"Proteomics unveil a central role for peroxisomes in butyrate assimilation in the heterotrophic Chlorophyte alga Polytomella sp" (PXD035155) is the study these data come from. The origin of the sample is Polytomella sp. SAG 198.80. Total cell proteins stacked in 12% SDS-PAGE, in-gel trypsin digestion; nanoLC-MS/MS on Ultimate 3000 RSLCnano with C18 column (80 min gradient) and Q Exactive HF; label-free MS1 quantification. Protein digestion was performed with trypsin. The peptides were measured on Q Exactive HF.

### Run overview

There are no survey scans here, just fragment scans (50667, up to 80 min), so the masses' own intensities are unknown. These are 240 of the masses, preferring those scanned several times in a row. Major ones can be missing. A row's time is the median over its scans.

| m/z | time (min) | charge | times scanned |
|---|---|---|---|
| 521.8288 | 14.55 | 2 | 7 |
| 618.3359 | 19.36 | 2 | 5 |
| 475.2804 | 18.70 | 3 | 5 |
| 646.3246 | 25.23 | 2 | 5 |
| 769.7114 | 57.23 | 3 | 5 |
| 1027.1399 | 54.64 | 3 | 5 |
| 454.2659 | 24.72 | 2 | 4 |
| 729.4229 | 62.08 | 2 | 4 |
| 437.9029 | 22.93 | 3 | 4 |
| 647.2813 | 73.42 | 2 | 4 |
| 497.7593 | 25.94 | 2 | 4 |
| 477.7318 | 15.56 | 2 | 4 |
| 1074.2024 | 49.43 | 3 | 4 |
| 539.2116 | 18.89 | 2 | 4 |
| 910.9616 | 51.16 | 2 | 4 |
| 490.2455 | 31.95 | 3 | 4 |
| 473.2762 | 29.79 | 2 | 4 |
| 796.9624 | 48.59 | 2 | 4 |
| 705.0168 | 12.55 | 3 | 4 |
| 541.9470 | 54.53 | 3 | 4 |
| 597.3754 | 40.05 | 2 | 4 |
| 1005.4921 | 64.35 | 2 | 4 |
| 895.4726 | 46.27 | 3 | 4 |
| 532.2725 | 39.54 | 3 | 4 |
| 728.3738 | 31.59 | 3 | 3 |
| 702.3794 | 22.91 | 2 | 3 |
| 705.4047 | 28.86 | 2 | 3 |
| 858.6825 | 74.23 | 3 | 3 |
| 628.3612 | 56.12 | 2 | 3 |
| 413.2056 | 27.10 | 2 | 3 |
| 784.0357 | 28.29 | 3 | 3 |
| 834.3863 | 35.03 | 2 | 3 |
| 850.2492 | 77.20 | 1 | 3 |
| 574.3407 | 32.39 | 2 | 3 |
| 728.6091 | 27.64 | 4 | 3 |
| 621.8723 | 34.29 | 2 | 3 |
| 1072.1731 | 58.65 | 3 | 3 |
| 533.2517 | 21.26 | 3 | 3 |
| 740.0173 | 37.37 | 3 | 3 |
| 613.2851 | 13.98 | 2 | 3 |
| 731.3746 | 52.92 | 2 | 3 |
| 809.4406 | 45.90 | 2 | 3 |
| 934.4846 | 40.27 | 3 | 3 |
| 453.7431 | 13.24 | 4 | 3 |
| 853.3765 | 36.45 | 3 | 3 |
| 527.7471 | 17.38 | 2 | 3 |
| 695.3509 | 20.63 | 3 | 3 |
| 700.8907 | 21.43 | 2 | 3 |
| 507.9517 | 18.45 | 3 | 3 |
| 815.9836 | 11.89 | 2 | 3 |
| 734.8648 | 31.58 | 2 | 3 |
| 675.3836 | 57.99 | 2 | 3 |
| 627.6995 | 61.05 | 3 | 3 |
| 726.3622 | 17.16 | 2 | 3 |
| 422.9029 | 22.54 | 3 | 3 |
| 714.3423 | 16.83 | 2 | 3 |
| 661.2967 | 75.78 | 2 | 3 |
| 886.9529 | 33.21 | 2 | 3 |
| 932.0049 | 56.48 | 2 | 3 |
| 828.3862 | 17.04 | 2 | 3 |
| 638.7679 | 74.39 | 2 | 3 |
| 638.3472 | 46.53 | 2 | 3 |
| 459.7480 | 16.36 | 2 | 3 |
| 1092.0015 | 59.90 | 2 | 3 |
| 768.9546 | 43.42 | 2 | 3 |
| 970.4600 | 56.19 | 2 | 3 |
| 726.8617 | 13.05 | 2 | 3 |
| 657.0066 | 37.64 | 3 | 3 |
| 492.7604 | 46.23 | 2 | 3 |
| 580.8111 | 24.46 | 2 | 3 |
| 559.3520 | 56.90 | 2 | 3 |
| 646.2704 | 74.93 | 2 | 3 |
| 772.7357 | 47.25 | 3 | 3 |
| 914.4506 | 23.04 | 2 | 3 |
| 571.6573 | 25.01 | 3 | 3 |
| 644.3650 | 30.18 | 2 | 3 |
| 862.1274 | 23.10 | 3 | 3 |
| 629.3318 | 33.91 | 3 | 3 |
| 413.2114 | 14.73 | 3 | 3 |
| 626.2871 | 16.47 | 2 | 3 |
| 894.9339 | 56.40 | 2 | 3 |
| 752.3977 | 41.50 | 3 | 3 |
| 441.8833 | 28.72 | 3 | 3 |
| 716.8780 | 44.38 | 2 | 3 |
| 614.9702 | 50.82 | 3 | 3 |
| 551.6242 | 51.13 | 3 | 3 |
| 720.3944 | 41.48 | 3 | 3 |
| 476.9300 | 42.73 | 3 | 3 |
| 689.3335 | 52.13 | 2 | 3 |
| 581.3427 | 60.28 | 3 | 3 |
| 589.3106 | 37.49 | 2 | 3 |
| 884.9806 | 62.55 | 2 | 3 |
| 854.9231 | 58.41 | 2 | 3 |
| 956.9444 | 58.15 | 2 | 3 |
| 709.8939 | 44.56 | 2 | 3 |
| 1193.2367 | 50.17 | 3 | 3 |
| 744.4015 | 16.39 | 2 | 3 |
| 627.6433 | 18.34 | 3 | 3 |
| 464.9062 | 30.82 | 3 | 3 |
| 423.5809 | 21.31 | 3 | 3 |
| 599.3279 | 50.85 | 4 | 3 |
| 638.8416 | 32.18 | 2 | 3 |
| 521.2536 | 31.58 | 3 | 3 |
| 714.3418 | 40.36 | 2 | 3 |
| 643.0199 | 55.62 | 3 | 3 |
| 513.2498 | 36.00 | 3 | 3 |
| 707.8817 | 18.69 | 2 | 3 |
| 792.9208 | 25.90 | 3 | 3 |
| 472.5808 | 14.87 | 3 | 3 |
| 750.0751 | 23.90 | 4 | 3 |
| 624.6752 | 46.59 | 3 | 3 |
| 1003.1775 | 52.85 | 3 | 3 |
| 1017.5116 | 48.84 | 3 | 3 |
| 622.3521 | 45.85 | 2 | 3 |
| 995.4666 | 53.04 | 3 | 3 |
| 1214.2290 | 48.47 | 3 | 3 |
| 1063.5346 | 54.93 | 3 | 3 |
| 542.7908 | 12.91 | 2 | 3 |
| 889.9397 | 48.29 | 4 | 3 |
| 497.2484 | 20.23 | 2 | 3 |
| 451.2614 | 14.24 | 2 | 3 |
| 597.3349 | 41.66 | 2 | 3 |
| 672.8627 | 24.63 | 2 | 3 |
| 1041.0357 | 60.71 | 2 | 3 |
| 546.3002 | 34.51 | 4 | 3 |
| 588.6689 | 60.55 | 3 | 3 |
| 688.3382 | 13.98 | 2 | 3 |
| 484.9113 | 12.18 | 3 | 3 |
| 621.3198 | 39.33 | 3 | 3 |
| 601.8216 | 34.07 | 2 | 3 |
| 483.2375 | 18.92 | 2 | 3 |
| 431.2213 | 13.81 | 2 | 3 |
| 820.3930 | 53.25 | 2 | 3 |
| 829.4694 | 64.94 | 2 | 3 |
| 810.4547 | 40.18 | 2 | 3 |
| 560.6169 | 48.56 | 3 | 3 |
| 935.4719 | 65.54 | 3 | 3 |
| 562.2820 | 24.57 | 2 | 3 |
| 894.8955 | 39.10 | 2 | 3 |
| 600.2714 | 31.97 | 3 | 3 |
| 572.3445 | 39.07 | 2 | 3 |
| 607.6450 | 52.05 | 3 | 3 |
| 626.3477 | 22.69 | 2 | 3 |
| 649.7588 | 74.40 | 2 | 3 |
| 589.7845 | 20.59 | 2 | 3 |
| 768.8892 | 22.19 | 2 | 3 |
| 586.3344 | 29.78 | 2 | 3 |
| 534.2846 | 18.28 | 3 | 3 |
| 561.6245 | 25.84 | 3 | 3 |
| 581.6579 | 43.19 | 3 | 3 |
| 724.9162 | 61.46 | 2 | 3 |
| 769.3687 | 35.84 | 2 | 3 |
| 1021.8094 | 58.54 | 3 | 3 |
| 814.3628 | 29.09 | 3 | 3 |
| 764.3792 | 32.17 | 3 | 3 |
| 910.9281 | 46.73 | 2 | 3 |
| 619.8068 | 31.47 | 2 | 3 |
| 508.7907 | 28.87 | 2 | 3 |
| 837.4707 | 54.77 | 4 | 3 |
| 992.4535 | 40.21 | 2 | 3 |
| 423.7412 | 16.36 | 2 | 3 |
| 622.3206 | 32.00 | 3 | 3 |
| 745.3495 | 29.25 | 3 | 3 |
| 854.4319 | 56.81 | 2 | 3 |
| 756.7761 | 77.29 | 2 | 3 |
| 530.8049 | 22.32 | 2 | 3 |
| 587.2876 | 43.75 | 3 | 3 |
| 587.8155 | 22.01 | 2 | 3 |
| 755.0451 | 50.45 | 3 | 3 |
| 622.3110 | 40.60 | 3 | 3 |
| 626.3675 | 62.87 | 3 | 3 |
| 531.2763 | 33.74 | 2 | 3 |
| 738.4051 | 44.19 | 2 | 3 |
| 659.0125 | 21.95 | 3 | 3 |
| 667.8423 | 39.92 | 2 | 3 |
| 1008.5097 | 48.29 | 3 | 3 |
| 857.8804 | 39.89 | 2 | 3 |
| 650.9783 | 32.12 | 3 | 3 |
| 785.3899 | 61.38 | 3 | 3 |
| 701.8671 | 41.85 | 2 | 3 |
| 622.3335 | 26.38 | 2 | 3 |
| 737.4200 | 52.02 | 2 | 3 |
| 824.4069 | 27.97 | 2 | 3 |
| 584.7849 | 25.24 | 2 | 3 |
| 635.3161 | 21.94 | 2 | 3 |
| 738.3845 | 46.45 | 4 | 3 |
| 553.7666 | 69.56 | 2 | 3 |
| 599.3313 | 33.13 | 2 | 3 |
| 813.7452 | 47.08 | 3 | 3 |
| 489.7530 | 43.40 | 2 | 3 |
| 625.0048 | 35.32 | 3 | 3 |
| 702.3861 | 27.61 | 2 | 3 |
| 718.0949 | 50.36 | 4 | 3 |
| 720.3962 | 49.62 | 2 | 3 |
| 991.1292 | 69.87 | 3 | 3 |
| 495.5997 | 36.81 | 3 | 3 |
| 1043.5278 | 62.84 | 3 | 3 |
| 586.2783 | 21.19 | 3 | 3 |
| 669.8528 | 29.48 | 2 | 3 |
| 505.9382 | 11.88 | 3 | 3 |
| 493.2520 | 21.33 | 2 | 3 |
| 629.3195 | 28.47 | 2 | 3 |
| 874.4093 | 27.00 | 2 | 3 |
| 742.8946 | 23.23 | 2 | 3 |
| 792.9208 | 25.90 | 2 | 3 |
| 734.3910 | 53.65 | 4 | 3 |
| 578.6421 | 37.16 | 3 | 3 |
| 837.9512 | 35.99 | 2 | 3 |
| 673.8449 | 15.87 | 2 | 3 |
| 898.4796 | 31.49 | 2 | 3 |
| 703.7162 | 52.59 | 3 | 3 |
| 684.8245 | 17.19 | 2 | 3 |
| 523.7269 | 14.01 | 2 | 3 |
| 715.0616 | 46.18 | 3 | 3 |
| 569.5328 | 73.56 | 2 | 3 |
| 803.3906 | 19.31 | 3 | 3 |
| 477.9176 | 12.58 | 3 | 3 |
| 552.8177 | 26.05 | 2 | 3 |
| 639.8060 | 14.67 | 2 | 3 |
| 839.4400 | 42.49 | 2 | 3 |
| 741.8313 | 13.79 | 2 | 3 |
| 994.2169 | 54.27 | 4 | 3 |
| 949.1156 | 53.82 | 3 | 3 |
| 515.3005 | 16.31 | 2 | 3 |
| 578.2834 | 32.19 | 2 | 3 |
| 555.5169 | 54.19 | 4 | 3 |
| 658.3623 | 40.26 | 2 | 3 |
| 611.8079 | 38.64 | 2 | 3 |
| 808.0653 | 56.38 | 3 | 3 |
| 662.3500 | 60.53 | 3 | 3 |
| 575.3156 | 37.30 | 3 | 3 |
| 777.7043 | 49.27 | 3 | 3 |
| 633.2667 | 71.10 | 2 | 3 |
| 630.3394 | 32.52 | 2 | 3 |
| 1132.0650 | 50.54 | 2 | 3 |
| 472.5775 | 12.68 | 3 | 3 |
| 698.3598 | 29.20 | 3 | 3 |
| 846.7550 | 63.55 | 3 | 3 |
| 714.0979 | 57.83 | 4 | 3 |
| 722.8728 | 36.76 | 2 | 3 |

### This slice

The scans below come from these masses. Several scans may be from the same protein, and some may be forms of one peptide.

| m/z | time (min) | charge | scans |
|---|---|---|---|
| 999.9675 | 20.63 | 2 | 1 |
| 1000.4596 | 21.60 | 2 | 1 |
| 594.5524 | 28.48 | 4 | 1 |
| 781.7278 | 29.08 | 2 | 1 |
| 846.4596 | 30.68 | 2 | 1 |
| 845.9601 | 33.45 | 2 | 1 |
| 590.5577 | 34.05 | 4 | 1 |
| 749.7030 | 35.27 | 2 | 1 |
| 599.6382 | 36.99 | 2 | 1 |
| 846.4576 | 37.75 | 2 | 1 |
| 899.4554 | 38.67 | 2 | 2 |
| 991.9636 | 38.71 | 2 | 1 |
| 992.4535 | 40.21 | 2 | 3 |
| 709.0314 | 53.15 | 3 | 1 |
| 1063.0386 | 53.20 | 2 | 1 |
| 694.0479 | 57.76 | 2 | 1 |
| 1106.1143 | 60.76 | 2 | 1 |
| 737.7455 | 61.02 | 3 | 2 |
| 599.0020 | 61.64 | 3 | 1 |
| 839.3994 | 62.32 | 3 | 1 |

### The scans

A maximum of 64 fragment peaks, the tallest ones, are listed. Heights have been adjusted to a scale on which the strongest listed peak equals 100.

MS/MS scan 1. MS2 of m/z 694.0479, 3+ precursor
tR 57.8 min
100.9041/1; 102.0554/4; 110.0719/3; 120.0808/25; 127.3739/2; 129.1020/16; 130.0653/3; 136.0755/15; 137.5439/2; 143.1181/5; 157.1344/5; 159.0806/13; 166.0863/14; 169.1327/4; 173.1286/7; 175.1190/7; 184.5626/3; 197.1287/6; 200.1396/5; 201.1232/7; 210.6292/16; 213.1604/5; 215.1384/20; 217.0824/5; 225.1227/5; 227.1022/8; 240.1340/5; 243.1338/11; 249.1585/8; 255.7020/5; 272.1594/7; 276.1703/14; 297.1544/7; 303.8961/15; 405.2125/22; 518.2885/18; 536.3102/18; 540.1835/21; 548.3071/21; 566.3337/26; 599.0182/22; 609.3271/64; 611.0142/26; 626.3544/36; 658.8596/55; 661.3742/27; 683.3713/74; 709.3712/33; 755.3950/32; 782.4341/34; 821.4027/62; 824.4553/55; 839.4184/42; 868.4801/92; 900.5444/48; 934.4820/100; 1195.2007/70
ID: EINKVNGIIESTVFKELF - 90%
Source protein: phosphoglycerate dehydrogenase (A6XGS4, Polytomella parva)
Peak labels:
- 166.09: y1 +F
- 536.31: y4 +KEL
- 683.37: y5 +F
- 782.43: y6 +V
- 243.13: b2 +EI
- 755.40: b7
- 868.48: b8 +I
- 518.29: y4-18
- 225.12: b2-18
- 566.33: b5-18
- 102.06: a1
- 215.14: a2
- 405.21: int(FKE)
- 120.08: F immonium

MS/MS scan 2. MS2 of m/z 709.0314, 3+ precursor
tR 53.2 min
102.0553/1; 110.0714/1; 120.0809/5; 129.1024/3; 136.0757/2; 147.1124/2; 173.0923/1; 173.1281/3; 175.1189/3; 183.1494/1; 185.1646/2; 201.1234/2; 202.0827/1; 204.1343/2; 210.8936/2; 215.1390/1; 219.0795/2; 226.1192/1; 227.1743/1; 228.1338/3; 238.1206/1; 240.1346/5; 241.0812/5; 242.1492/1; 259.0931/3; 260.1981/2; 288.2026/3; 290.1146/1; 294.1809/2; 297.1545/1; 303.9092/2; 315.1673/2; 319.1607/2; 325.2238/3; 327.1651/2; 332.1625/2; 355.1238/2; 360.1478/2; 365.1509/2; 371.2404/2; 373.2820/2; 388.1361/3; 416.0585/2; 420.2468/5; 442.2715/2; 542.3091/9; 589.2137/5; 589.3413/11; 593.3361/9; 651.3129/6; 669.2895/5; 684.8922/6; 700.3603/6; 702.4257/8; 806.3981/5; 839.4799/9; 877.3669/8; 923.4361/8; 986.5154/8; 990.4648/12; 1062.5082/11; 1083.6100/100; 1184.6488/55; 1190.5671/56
ID: [+42.0106]-SEENSPAAITPFHLAFPVR - 99%
Source protein: VOC domain-containing protein (PPAR00522_LOCUS1553, A0A7S0UNN6, Polytomella parva)
Peak labels:
- 175.12: y1 +R
- 371.24: y3 +PV
- 589.34: y5 +AF
- 702.43: y6 +L
- 839.48: y7 +H
- 420.25: y7^2
- 1083.61: y9 +PF
- 542.31: y9^2
- 1184.65: y10 +T
- 684.89: y12^2 +AI
- 259.09: b2 +[+42.0106]-SE
- 388.14: b3 +E
- 589.21: b5 +NS
- 241.08: b2-18
- 102.06: a1
- 202.08: int(NS)
- 215.14: int(IT)
- 240.13: int(PAA)
- 327.17: int(SPAA)
- 110.07: H immonium
- 120.08: F immonium

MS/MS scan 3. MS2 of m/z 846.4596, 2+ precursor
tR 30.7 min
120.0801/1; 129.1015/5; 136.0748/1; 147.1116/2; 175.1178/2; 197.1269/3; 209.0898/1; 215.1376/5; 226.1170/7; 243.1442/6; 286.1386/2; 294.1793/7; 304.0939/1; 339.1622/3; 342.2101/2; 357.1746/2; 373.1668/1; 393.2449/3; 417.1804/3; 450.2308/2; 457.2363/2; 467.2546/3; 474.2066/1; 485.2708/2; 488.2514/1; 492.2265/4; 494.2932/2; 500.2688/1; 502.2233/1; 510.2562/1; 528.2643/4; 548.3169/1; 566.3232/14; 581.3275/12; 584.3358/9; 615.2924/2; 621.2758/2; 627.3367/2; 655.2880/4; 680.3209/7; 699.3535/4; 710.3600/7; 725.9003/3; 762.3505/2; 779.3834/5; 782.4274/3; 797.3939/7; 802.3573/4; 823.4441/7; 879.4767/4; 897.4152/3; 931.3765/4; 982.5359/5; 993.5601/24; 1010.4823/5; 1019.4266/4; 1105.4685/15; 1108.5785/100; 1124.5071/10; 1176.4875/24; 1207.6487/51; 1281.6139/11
ID: EINKVN[+0.9840]GIIESTVFK - 99%
Source protein: phosphoglycerate dehydrogenase (A6XGS4, Polytomella parva)
Peak labels:
- 147.11: y1 +K
- 294.18: y2 +F
- 393.24: y3 +V
- 494.29: y4 +T
- 581.33: y5 +S
- 710.36: y6 +E
- 823.44: y7 +I
- 993.56: y9 +GI
- 1108.58: y10 +N[+0.9840]
- 1207.65: y11 +V
- 357.17: b3 +EIN
- 485.27: b4 +K
- 584.34: b5 +V
- 699.35: b6 +N[+0.9840]
- 982.54: b9 +GII
- 129.10: y1-18
- 339.16: b3-18
- 467.25: b4-18
- 566.32: b5-18
- 215.14: a2
- 243.14: int(NK)
- 286.14: int(N[+0.9840]GI)
- 342.21: int(NKV)
- 457.24: int(NKVN[+0.9840])
- 120.08: F immonium

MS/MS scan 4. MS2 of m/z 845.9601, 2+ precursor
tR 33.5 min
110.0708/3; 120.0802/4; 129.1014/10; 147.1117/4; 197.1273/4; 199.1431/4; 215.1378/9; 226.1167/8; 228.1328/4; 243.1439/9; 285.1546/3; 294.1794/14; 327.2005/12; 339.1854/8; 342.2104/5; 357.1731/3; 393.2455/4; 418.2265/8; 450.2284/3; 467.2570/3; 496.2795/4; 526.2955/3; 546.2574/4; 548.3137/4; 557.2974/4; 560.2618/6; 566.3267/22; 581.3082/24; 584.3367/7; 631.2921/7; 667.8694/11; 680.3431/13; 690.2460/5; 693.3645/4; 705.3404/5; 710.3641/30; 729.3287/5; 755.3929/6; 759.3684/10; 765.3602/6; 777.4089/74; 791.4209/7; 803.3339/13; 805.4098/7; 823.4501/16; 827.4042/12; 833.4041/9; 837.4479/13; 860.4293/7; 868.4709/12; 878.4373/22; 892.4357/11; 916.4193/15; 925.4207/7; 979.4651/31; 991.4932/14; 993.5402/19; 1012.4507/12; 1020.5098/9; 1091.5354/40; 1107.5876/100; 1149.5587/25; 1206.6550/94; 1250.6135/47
Against scan 3, this peptide measures about 1.00 Da lighter. The peaks in common include that scan's b3, b5, y1, y2, y3, y6, y7 and y9. Moved by the same mass: that scan's y10 to 1107.59, y11 to 1206.66.
ID: EINKVNGIIESTVFK - 90%
Source protein: phosphoglycerate dehydrogenase (A6XGS4, Polytomella parva)
Peak labels:
- 147.11: y1 +K
- 294.18: y2 +F
- 393.25: y3 +V
- 710.36: y6 +EST
- 823.45: y7 +I
- 993.54: y9 +GI
- 1107.59: y10 +N
- 1206.66: y11 +V
- 667.87: y12^2 +K
- 357.17: b3 +EIN
- 584.34: b5 +KV
- 755.39: b7 +NG
- 868.47: b8 +I
- 129.10: y1-18
- 467.26: b4-18
- 566.33: b5-18
- 215.14: a2
- 837.45: precursor-17^2
- 285.15: int(NGI)
- 342.21: int(NKV)
- 120.08: F immonium
Probable co-eluting peptide: VVQLTGLSDPVYAEAK (2+, m/z 845.45): b2 199.14, b3 327.20, y4 418.23, y7 777.41, y8 892.44, y9 979.47, y11 1149.56, y12 1250.61

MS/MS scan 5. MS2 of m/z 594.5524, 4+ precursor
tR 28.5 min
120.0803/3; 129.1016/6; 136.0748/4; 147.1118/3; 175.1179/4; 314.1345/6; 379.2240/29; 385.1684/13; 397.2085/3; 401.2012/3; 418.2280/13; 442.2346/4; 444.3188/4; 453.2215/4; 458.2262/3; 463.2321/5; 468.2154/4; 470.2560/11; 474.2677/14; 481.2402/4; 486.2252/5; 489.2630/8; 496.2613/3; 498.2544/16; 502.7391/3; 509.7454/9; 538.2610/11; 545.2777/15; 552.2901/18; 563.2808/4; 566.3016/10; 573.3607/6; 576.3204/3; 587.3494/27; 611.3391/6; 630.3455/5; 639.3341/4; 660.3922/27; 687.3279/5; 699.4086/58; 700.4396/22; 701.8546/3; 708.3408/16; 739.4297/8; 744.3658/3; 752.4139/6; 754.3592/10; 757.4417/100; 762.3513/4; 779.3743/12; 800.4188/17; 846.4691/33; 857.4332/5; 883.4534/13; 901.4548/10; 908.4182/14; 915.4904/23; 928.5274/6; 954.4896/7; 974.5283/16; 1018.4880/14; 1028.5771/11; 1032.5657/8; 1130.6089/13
ID: KDDKEAIM[+15.9949]AIGVDSEPSEALLK - 90%
Source protein: phosphoglycerate dehydrogenase (A6XGS4, Polytomella parva)
Peak labels:
- 147.11: y1 +K
- 444.32: y4 +ALL
- 573.36: y5 +E
- 660.39: y6 +S
- 757.44: y7 +P
- 379.22: y7^2
- 687.33: b6
- 800.42: b7 +I
- 1018.49: b9 +M[+15.9949]A
- 509.75: b9^2
- 701.85: b13^2
- 129.10: y1-18
- 739.43: y7-18
- 883.45: b8-64
- 954.49: b9-64
- 314.13: int(SEP)
- 385.17: int(PSEA)
- 401.20: int(SEAL)
- 498.25: int(PSEAL)
- 611.34: int(PSEALL)

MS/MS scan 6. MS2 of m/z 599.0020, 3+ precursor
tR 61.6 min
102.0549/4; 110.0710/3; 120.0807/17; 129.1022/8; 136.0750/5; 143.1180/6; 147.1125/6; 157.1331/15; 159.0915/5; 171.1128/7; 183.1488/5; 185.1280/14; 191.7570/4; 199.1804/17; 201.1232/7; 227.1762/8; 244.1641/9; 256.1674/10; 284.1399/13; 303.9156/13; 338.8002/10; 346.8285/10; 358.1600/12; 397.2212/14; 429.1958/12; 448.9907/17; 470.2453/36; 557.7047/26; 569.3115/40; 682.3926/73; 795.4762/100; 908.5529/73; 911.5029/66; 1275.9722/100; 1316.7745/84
ID: ILFDDPWLILVSHAR - 90%
Source protein: Fibronectin type-III domain-containing protein (PPAR00522_LOCUS1247, A0A7S0Y9Y4, Polytomella parva)
Peak labels:
- 470.25: y4
- 569.31: y5 +V
- 682.39: y6 +L
- 795.48: y7 +I
- 908.55: y8 +L
- 227.18: b2 +IL
- 199.18: a2
- 397.22: int(PWL)
- 110.07: H immonium
- 120.08: F immonium
- 159.09: W immonium

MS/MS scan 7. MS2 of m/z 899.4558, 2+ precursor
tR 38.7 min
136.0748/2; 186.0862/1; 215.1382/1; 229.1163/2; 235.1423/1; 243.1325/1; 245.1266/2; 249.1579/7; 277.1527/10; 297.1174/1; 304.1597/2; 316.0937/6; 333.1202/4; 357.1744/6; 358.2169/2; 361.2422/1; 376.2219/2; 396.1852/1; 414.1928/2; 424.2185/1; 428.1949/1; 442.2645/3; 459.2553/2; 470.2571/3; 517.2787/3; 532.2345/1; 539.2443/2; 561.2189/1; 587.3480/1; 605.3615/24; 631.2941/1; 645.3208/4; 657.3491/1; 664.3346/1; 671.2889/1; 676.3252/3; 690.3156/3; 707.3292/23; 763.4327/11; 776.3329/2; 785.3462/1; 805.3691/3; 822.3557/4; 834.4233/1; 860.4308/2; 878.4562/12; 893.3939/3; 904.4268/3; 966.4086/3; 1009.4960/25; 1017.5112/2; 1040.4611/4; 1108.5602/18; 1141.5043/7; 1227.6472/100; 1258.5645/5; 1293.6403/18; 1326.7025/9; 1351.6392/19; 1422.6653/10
ID: IYVEGQVMN[+0.9840]GTPFITK - 99%
Source protein: phosphoglycerate dehydrogenase (A6XGS4, Polytomella parva)
Peak labels:
- 361.24: y3 +ITK
- 605.36: y5 +PF
- 763.43: y7 +GT
- 878.46: y8 +N[+0.9840]
- 1009.50: y9 +M
- 1108.56: y10 +V
- 1293.64: y12 +GQ
- 277.15: b2 +IY
- 376.22: b3 +V
- 587.35: y5-18
- 249.16: a2
- 414.19: int(VEGQ)
- 459.26: int(TPFI)
- 136.07: Y immonium

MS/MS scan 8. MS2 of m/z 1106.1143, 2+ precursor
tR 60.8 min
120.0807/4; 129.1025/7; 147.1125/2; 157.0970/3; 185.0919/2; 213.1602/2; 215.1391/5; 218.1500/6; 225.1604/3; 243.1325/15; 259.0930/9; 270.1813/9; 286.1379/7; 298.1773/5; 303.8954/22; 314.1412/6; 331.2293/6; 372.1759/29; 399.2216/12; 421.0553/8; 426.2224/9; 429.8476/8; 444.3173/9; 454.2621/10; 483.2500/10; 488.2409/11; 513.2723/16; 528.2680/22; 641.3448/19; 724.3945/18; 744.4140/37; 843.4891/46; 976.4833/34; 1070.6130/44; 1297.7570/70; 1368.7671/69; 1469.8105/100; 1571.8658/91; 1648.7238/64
ID: GVLEEITTAQVNLVNADLLAK - 99%
Source protein: phosphoglycerate dehydrogenase (A6XGS4, Polytomella parva)
Peak labels:
- 147.11: y1 +K
- 218.15: y2 +A
- 331.23: y3 +L
- 444.32: y4 +L
- 744.41: y7 +NAD
- 843.49: y8 +V
- 1070.61: y10 +NL
- 1297.76: y12 +QV
- 1368.77: y13 +A
- 1469.81: y14 +T
- 157.10: b2 +GV
- 270.18: b3 +L
- 399.22: b4 +E
- 528.27: b5 +E
- 641.34: b6 +I
- 724.39: b7-18
- 129.10: a2
- 213.16: int(VL)
- 215.14: int(IT)
- 243.13: int(LE)
- 259.09: int(EE)
- 372.18: int(LEE)

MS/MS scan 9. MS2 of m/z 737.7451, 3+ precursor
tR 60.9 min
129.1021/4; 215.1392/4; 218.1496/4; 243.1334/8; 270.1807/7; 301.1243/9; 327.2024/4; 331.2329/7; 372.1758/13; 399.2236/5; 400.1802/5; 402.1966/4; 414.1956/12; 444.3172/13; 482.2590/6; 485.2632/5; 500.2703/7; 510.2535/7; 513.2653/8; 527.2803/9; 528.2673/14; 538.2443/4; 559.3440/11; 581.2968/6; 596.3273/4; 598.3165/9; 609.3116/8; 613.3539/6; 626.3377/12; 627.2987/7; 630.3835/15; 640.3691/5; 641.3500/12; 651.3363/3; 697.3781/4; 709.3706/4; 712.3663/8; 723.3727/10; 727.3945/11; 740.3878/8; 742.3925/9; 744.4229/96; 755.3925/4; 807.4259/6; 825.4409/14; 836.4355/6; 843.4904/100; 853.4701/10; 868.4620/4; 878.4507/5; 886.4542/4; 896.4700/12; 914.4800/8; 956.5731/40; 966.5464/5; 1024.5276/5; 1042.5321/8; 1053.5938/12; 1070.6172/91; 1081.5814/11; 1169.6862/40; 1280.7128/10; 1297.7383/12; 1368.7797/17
The same neutral mass as scan 8, in a different charge state and at about the same time. Shared peaks include that scan's y2, y3, y4, y7, y8, y10, y12 and y13.
ID: GVLEEITTAQVNLVNADLLAK - 99%
Source protein: phosphoglycerate dehydrogenase (A6XGS4, Polytomella parva)
Peak labels:
- 218.15: y2 +AK
- 331.23: y3 +L
- 444.32: y4 +L
- 559.34: y5 +D
- 630.38: y6 +A
- 744.42: y7 +N
- 843.49: y8 +V
- 956.57: y9 +L
- 1070.62: y10 +N
- 1169.69: y11 +V
- 1297.74: y12 +Q
- 1368.78: y13 +A
- 270.18: b3 +GVL
- 399.22: b4 +E
- 528.27: b5 +E
- 641.35: b6 +I
- 742.39: b7 +T
- 914.48: b9 +TA
- 1042.53: b10 +Q
- 613.35: y6-17
- 727.39: y7-17
- 1053.59: y10-17
- 1280.71: y12-17
- 640.37: y12-18^2
- 510.25: b5-18
- 825.44: b8-18
- 896.47: b9-18
- 1024.53: b10-18
- 129.10: a2
- 500.27: a5
- 215.14: int(IT)
- 243.13: int(LE)
- 327.20: int(VNL)
- 372.18: int(LEE)
- 400.18: int(VNAD)
- 402.20: int(TTAQ)
- 414.20: int(NADL)

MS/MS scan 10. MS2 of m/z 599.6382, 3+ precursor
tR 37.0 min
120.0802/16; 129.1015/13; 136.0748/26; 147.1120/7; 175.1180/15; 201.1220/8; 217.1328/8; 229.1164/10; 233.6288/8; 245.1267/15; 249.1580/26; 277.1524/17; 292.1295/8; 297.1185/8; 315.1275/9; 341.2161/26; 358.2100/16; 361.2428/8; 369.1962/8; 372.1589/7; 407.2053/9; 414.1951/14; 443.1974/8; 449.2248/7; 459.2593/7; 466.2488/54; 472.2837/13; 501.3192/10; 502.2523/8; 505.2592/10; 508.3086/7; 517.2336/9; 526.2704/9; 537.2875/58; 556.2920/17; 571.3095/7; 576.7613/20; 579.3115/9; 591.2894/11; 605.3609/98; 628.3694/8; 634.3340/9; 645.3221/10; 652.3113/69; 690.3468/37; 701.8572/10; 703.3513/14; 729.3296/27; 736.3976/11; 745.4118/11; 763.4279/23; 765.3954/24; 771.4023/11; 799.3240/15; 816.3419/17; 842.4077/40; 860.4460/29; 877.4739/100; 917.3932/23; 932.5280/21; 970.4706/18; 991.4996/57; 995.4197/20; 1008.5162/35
Against scan 7, the neutral mass is about 1.00 Da lighter. Recurring here: scan 7's b2, y3, y5 and y7.
ID: IYVEGQVMNGTPFITK - 90%
Source protein: phosphoglycerate dehydrogenase (A6XGS4, Polytomella parva)
Peak labels:
- 147.11: y1 +K
- 361.24: y3 +IT
- 508.31: y4 +F
- 605.36: y5 +P
- 763.43: y7 +GT
- 877.47: y8 +N
- 1008.52: y9 +M
- 842.41: y15^2
- 277.15: b2 +IY
- 505.26: b4 +VE
- 690.35: b6 +GQ
- 129.10: y1-18
- 745.41: y7-18
- 860.45: y8-17
- 991.50: y9-17
- 358.21: b3-18
- 771.40: b7-18
- 249.16: a2
- 201.12: int(VE-28)
- 217.13: int(PF-28)
- 229.12: int(VE)
- 245.13: int(PF)
- 297.12: int(EGQ-18)
- 315.13: int(EGQ)
- 414.20: int(VEGQ)
- 459.26: int(TPFI)
- 120.08: F immonium
- 136.07: Y immonium

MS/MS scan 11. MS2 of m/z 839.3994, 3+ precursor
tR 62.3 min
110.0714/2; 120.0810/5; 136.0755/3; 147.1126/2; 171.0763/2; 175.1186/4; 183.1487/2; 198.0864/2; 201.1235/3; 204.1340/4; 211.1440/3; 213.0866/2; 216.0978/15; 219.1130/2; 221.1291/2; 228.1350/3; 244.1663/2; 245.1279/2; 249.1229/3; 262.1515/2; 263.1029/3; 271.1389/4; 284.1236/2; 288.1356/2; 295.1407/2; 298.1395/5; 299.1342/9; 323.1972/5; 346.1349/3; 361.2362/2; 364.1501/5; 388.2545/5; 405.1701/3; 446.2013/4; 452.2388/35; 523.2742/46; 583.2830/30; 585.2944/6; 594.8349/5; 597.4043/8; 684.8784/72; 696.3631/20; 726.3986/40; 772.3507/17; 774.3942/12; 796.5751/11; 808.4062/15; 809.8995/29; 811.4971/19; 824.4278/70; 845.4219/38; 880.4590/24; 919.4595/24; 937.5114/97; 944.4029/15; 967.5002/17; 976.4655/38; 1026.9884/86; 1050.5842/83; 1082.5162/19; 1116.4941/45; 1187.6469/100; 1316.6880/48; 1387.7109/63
ID: TNTFTDFAAC[+57.0215]AEHLIQLGYTSR - 99%
Source protein: Prolyl endopeptidase (PPAR00522_LOCUS1010, A0A7S0Y9S1, Polytomella parva)
Peak labels:
- 175.12: y1 +R
- 262.15: y2 +S
- 583.28: y5 +GYT
- 696.36: y6 +L
- 824.43: y7 +Q
- 937.51: y8 +I
- 1050.58: y9 +L
- 1187.65: y10 +H
- 1316.69: y11 +E
- 1387.71: y12 +A
- 774.39: y13^2 +C[+57.0215]
- 809.90: y14^2 +A
- 845.42: y15^2 +A
- 976.47: y17^2 +DF
- 1026.99: y18^2 +T
- 216.10: b2 +TN
- 245.13: y2-17
- 198.09: b2-18
- 299.13: b3-18
- 446.20: b4-18
- 219.11: int(FA)
- 221.13: int(TF-28)
- 249.12: int(TF)
- 263.10: int(DF)
- 364.15: int(FTD)
- 110.07: H immonium
- 120.08: F immonium
- 136.08: Y immonium

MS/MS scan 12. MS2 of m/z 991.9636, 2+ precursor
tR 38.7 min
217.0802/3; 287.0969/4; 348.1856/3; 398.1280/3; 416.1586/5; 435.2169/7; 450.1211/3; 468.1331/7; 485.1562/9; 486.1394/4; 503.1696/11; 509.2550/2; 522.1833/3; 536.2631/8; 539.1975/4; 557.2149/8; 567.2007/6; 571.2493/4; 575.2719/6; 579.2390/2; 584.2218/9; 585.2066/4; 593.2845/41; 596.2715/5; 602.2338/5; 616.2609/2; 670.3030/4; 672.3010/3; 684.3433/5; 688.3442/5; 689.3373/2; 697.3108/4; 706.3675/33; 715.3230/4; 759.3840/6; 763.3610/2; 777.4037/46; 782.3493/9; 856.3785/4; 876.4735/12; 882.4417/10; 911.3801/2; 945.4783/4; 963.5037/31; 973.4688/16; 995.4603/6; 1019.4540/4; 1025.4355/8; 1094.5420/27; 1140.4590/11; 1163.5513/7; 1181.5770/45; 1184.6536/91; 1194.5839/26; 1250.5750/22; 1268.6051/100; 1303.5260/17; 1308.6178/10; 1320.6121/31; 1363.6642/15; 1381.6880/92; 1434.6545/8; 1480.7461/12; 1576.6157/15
ID: SEGNDVLSSMSVALGTSNSK - 99%
Source protein: phosphoglycerate dehydrogenase (A6XGS4, Polytomella parva)
Peak labels:
- 348.19: y3 +NSK
- 435.22: y4 +S
- 536.26: y5 +T
- 593.28: y6 +G
- 706.37: y7 +L
- 777.40: y8 +A
- 876.47: y9 +V
- 963.50: y10 +S
- 1094.54: y11 +M
- 1181.58: y12 +S
- 1268.61: y13 +S
- 1381.69: y14 +L
- 1480.75: y15 +V
- 217.08: b2 +SE
- 503.17: b5 +GND
- 602.23: b6 +V
- 715.32: b7 +L
- 575.27: y6-18
- 689.34: y7-17
- 485.16: b5-18
- 486.14: b5-17
- 584.22: b6-18
- 585.21: b6-17
- 697.31: b7-18
- 287.10: int(GND)

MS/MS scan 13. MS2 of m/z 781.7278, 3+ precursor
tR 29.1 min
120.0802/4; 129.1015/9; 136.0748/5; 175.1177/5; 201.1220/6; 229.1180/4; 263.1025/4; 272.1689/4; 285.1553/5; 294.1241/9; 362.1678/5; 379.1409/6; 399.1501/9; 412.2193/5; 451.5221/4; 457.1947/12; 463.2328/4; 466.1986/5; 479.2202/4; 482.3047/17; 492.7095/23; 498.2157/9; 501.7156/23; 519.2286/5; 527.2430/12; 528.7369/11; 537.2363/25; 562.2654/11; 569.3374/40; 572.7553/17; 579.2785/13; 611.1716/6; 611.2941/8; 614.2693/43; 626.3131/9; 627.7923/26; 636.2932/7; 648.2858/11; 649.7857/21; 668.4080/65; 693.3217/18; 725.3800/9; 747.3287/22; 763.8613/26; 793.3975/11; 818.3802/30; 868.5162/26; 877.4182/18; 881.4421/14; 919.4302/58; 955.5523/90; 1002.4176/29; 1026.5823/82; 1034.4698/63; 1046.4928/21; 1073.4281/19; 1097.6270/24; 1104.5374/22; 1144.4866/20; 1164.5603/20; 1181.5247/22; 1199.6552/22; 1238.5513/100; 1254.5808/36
ID: M[+15.9949]DRPSSGPSAAATAASSIVSPLPR via the M+1 peak - 95%
Source protein: S1 motif domain-containing protein (PPAR00522_LOCUS8998, A0A7S0YEY3, Polytomella parva)
Peak labels:
- 175.12: y1 +R
- 272.17: y2 +P
- 482.30: y4 +PL
- 569.34: y5 +S
- 668.41: y6 +V
- 868.52: y8 +SI
- 955.55: y9 +S
- 1026.58: y10 +A
- 1097.63: y11 +A
- 466.20: b9^2
- 1002.42: b10 +A
- 501.72: b10^2
- 537.24: b11^2 +A
- 1144.49: b12 +A
- 572.76: b12^2
- 498.22: b4-18
- 457.19: b9-18^2
- 492.71: b10-18^2
- 614.27: b13-18^2
- 649.79: b14-18^2
- 201.12: int(SI)

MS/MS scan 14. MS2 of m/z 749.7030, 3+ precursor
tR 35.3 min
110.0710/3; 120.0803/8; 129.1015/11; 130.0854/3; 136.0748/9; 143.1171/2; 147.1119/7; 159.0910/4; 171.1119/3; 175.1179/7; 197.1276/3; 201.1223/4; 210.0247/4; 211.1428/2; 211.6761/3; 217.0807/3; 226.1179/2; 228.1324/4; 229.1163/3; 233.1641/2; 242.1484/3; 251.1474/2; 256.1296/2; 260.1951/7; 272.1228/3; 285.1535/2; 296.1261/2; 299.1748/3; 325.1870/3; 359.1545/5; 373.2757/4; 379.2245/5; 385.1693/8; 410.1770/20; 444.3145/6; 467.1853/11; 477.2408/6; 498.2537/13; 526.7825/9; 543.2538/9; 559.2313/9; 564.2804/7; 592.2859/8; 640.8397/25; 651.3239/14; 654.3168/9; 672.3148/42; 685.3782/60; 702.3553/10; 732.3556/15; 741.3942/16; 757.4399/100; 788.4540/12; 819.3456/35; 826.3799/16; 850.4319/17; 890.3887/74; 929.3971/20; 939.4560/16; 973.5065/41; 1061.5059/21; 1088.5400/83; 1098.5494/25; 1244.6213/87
Against scan 5, this peptide measures about 128.09 Da lighter. The peaks in common include scan 5's y1, y4, y7 and y7^2. Moved by the same mass: that scan's b6 to 559.23 (b5 here), b7 to 672.31 (b6 here), b9 to 890.39 (b8 here).
ID: DDKEAIM[+15.9949]AIGVDSEPSEALLK - 99%
Source protein: phosphoglycerate dehydrogenase (A6XGS4, Polytomella parva)
Peak labels:
- 147.11: y1 +K
- 260.20: y2 +L
- 373.28: y3 +L
- 444.31: y4 +A
- 757.44: y7 +PSE
- 379.22: y7^2
- 973.51: y9 +SE
- 1088.54: y10 +D
- 1244.62: y12 +GV
- 359.15: b3 +DDK
- 559.23: b5 +EA
- 672.31: b6 +I
- 819.35: b7 +M[+15.9949]
- 410.18: b7^2
- 890.39: b8 +A
- 129.10: y1-18
- 130.09: y1-17
- 654.32: b6-18
- 929.40: b18-17^2
- 143.12: int(IG-28)
- 171.11: int(IG)
- 217.08: int(SE)
- 242.15: int(AIG)
- 272.12: int(GVD)
- 385.17: int(PSEA)
- 498.25: int(PSEAL)

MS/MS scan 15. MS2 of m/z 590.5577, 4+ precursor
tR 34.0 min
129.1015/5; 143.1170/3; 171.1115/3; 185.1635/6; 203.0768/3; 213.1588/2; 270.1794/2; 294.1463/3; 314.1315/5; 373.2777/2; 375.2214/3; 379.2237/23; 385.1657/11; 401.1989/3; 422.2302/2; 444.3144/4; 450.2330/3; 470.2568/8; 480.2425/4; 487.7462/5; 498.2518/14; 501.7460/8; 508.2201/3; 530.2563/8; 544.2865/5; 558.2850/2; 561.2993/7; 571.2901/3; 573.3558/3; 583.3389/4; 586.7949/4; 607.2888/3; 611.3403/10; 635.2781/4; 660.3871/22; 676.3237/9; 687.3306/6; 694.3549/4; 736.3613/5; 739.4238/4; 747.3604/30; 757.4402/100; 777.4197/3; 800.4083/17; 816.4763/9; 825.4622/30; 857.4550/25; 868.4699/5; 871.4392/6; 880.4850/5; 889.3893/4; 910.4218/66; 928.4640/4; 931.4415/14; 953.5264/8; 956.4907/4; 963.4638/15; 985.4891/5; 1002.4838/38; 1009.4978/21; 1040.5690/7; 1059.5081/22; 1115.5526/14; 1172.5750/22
Against scan 5, the neutral mass is about 15.98 Da lighter. Shared peaks include scan 5's b6, b7, y4, y5, y6, y7 and y7^2. Shifted by that mass, divided by the ion's charge: scan 5's b9^2 to 501.75.
ID: KDDKEAIMAIGVDSEPSEALLK - 99%
Source protein: phosphoglycerate dehydrogenase (A6XGS4, Polytomella parva)
Peak labels:
- 373.28: y3 +LLK
- 444.31: y4 +A
- 573.36: y5 +E
- 660.39: y6 +S
- 757.44: y7 +P
- 379.22: y7^2
- 687.33: b6
- 800.41: b7 +I
- 931.44: b8 +M
- 1002.48: b9 +A
- 501.75: b9^2
- 558.29: b10^2 +I
- 586.79: b11^2 +G
- 129.10: y1-18
- 739.42: y7-18
- 868.47: y8-18
- 956.49: y9-17
- 928.46: y18-17^2
- 143.12: int(IG-28)
- 171.11: int(IG)
- 270.18: int(IGV)
- 314.13: int(SEP)
- 385.17: int(PSEA)
- 401.20: int(SEAL)
- 498.25: int(PSEAL)

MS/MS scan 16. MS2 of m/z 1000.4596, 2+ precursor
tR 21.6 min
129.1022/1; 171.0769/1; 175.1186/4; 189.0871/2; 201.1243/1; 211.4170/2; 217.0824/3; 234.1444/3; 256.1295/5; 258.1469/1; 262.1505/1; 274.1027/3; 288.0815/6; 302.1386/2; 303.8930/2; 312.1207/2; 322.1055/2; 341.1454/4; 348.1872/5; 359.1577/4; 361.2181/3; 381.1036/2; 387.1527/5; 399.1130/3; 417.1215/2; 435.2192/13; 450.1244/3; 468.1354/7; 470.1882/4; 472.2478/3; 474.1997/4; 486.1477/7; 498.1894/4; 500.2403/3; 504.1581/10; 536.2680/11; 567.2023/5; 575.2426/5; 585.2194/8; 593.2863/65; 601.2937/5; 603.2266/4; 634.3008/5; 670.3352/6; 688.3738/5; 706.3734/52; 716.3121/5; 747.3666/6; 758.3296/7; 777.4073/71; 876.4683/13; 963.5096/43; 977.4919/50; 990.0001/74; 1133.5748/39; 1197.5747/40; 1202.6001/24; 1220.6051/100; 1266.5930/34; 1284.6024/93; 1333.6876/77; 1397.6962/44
Relative to scan 12, the neutral mass is about 16.99 Da heavier. The peaks in common include that scan's y3, y4, y5, y6, y7, y8, y9 and y10.
ID: SEGN[+0.9840]DVLSSM[+15.9949]SVALGTSNSK - 98%
Source protein: phosphoglycerate dehydrogenase (A6XGS4, Polytomella parva)
Peak labels:
- 234.14: y2 +SK
- 348.19: y3 +N
- 435.22: y4 +S
- 536.27: y5 +T
- 593.29: y6 +G
- 706.37: y7 +L
- 777.41: y8 +A
- 876.47: y9 +V
- 963.51: y10 +S
- 1197.57: y12 +SM[+15.9949]
- 1284.60: y13 +S
- 1397.70: y14 +L
- 217.08: b2 +SE
- 274.10: b3 +G
- 504.16: b5 +N[+0.9840]D
- 603.23: b6 +V
- 716.31: b7 +L
- 129.10: y1-18
- 1133.57: y12-64
- 1220.61: y13-64
- 1266.59: y13-18
- 634.30: y13-17^2
- 1333.69: y14-64
- 486.15: b5-18
- 585.22: b6-18
- 189.09: a2
- 201.12: int(LS)
- 258.15: int(SVA)
- 288.08: int(GN[+0.9840]D)
- 322.11: int(SSM[+15.9949])
- 387.15: int(GN[+0.9840]DV)
- 417.12: int(EGN[+0.9840]D)

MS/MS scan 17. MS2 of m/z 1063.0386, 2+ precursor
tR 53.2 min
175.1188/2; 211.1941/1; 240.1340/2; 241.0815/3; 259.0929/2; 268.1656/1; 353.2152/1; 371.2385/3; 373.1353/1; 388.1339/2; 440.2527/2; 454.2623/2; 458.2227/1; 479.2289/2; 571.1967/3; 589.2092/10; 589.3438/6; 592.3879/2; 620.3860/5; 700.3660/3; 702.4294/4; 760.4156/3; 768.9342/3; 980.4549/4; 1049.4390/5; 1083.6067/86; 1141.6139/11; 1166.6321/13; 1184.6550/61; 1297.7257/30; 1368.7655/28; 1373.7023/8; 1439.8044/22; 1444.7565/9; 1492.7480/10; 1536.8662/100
Same neutral mass as scan 2, in a different charge state and at about the same time. Recurring here: that scan's b3, b5, y1, y3, y5, y6, y9 and y10.
ID: [+42.0106]-SEENSPAAITPFHLAFPVR - 99%
Source protein: VOC domain-containing protein (PPAR00522_LOCUS1553, A0A7S0UNN6, Polytomella parva)
Peak labels:
- 175.12: y1 +R
- 371.24: y3 +PV
- 589.34: y5 +AF
- 702.43: y6 +L
- 1083.61: y9 +PFH
- 1184.66: y10 +T
- 1297.73: y11 +I
- 1368.77: y12 +A
- 1439.80: y13 +A
- 1536.87: y14 +P
- 768.93: y14^2
- 259.09: b2 +[+42.0106]-SE
- 388.13: b3 +E
- 589.21: b5 +NS
- 1166.63: y10-18
- 760.42: y14-17^2
- 241.08: b2-18
- 571.20: b5-18
- 240.13: int(PAA)
- 353.22: int(PAAI)
- 373.14: int(EEN)
- 454.26: int(PAAIT)

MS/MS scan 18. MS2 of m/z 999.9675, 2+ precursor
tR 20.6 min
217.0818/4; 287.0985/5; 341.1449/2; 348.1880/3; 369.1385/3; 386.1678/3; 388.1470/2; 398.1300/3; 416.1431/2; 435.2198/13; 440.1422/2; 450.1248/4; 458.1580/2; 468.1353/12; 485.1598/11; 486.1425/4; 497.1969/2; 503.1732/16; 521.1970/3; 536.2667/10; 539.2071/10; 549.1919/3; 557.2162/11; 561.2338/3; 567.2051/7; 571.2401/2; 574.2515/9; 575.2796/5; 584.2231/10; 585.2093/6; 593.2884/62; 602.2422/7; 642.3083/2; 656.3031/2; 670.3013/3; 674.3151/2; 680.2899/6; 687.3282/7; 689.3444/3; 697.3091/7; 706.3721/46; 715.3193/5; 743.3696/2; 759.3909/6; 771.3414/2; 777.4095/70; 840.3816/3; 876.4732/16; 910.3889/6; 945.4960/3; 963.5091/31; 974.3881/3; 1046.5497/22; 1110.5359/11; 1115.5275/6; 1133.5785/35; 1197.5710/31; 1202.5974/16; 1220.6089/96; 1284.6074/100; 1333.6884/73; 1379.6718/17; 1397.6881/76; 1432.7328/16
Against scan 16, this peptide measures about 0.98 Da lighter. Shared peaks include scan 16's y6, y7, y8, y9, y10, y12, y13 and y14. Shifted by that mass: that scan's b5 to 503.17, b6 to 602.24, b7 to 715.32.
ID: SEGNDVLSSM[+15.9949]SVALGTSNSK - 99%
Source protein: phosphoglycerate dehydrogenase (A6XGS4, Polytomella parva)
Peak labels:
- 348.19: y3 +NSK
- 435.22: y4 +S
- 536.27: y5 +T
- 593.29: y6 +G
- 706.37: y7 +L
- 777.41: y8 +A
- 876.47: y9 +V
- 963.51: y10 +S
- 1110.54: y11 +M[+15.9949]
- 1197.57: y12 +S
- 1284.61: y13 +S
- 1397.69: y14 +L
- 217.08: b2 +SE
- 388.15: b4 +GN
- 503.17: b5 +D
- 602.24: b6 +V
- 715.32: b7 +L
- 575.28: y6-18
- 689.34: y7-17
- 945.50: y10-18
- 1046.55: y11-64
- 1133.58: y12-64
- 1220.61: y13-64
- 1333.69: y14-64
- 1379.67: y14-18
- 485.16: b5-18
- 486.14: b5-17
- 585.21: b6-17
- 697.31: b7-18
- 687.33: a7
- 287.10: int(GND)
- 386.17: int(GNDV)
- 416.14: int(EGND)

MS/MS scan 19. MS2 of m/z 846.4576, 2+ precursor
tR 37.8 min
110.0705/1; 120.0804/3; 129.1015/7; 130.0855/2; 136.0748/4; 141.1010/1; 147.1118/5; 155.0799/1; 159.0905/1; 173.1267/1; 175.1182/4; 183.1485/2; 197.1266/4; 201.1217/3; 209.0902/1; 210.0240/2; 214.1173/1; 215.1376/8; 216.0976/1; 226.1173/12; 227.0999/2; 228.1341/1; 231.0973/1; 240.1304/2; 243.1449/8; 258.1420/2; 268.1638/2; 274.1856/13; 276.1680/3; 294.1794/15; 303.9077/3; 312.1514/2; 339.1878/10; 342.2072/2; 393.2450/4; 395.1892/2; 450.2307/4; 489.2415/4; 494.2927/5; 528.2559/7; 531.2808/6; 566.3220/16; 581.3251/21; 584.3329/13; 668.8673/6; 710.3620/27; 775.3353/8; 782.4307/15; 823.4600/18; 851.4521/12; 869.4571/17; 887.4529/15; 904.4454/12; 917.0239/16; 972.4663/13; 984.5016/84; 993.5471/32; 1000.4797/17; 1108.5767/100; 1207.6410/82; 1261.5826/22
The same precursor as scan 3, but 7 min later. The peaks in common include scan 3's y3, y4, y5, y6, y7, y9, y10 and y11.
ID: EINKVN[+0.9840]GIIESTVFK - 99%
Source protein: phosphoglycerate dehydrogenase (A6XGS4, Polytomella parva)
Peak labels:
- 147.11: y1 +K
- 294.18: y2 +F
- 393.25: y3 +V
- 494.29: y4 +T
- 581.33: y5 +S
- 710.36: y6 +E
- 823.46: y7 +I
- 993.55: y9 +GI
- 1108.58: y10 +N[+0.9840]
- 1207.64: y11 +V
- 584.33: b5
- 869.46: b8 +N[+0.9840]GI
- 129.10: y1-18
- 130.09: y1-17
- 276.17: y2-18
- 566.32: b5-18
- 851.45: b8-18
- 215.14: a2
- 173.13: int(TV-28)
- 201.12: int(TV)
- 342.21: int(NKV)
- 120.08: F immonium

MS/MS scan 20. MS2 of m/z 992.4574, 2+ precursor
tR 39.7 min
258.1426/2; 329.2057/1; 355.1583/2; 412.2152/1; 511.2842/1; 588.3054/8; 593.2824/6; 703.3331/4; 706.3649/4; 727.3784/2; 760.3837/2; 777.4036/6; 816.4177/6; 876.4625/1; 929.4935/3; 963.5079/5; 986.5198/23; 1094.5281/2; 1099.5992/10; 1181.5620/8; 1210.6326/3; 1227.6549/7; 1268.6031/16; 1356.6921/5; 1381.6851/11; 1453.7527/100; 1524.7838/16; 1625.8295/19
Against scan 12, this peptide measures about 0.99 Da heavier. The peaks in common include scan 12's y7, y8, y9, y10, y11, y12, y13 and y14.
ID: SEGN[+0.9840]DVLSSMSVALGTSNSK - 65%; or SEGNDVLSSMSVALGTSNSK via the M+1 peak - 20%
A deamidated peptide is hard to tell from a heavier isotope of the unmodified one.
Source protein: phosphoglycerate dehydrogenase (A6XGS4, Polytomella parva)
Peak labels, assuming the first:
- 593.28: y6
- 706.36: y7 +L
- 777.40: y8 +A
- 876.46: y9 +V
- 963.51: y10 +S
- 1094.53: y11 +M
- 1181.56: y12 +S
- 1268.60: y13 +S
- 1381.69: y14 +L
- 760.38: y8-17
- 258.14: int(SVA)

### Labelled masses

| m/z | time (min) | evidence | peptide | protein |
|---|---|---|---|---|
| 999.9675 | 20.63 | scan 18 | SEGNDVLSSM[+15.9949]SVALGTSNSK | phosphoglycerate dehydrogenase (A6XGS4) |
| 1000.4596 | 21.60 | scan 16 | SEGN[+0.9840]DVLSSM[+15.9949]SVALGTSNSK | phosphoglycerate dehydrogenase (A6XGS4) |
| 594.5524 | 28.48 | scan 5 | KDDKEAIM[+15.9949]AIGVDSEPSEALLK | phosphoglycerate dehydrogenase (A6XGS4) |
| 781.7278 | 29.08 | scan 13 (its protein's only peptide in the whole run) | M[+15.9949]DRPSSGPSAAATAASSIVSPLPR via the M+1 peak | S1 motif domain-containing protein (A0A7S0YEY3) (rests on one peptide) |
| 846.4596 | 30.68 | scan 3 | EINKVN[+0.9840]GIIESTVFK | phosphoglycerate dehydrogenase (A6XGS4) |
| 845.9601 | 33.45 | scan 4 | EINKVNGIIESTVFK | phosphoglycerate dehydrogenase (A6XGS4) |
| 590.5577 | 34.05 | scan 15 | KDDKEAIMAIGVDSEPSEALLK | phosphoglycerate dehydrogenase (A6XGS4) |
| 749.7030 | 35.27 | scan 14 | DDKEAIM[+15.9949]AIGVDSEPSEALLK | phosphoglycerate dehydrogenase (A6XGS4) |
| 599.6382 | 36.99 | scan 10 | IYVEGQVMNGTPFITK | phosphoglycerate dehydrogenase (A6XGS4) |
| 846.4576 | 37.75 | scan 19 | EINKVN[+0.9840]GIIESTVFK | phosphoglycerate dehydrogenase (A6XGS4) |
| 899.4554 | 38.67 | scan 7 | IYVEGQVMN[+0.9840]GTPFITK | phosphoglycerate dehydrogenase (A6XGS4) |
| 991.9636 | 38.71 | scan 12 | SEGNDVLSSMSVALGTSNSK | phosphoglycerate dehydrogenase (A6XGS4) |
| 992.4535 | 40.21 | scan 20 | SEGN[+0.9840]DVLSSMSVALGTSNSK (uncertain) | phosphoglycerate dehydrogenase (A6XGS4) |
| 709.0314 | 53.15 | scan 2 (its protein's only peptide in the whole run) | [+42.0106]-SEENSPAAITPFHLAFPVR | VOC domain-containing protein (A0A7S0UNN6) (rests on one peptide) |
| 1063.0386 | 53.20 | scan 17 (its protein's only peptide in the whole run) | [+42.0106]-SEENSPAAITPFHLAFPVR | VOC domain-containing protein (A0A7S0UNN6) (rests on one peptide) |
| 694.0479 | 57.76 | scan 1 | EINKVNGIIESTVFKELF | phosphoglycerate dehydrogenase (A6XGS4) |
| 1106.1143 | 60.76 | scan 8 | GVLEEITTAQVNLVNADLLAK | phosphoglycerate dehydrogenase (A6XGS4) |
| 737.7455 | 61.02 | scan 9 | GVLEEITTAQVNLVNADLLAK | phosphoglycerate dehydrogenase (A6XGS4) |
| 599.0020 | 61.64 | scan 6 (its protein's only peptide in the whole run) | ILFDDPWLILVSHAR | Fibronectin type-III domain-containing protein (A0A7S0Y9Y4) (rests on one peptide) |
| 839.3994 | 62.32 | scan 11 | TNTFTDFAAC[+57.0215]AEHLIQLGYTSR | Prolyl endopeptidase (A0A7S0Y9S1) |

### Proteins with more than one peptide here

- Scans 1, 3, 4, 5, 7, 8, 9, 10, 12, 14, 15, 16, 18, 19 and 20: 7 peptides of phosphoglycerate dehydrogenase (A6XGS4, Polytomella parva). These scans cover residues 26-46, 59-78, 89-104 and 152-191 of its 191 residues.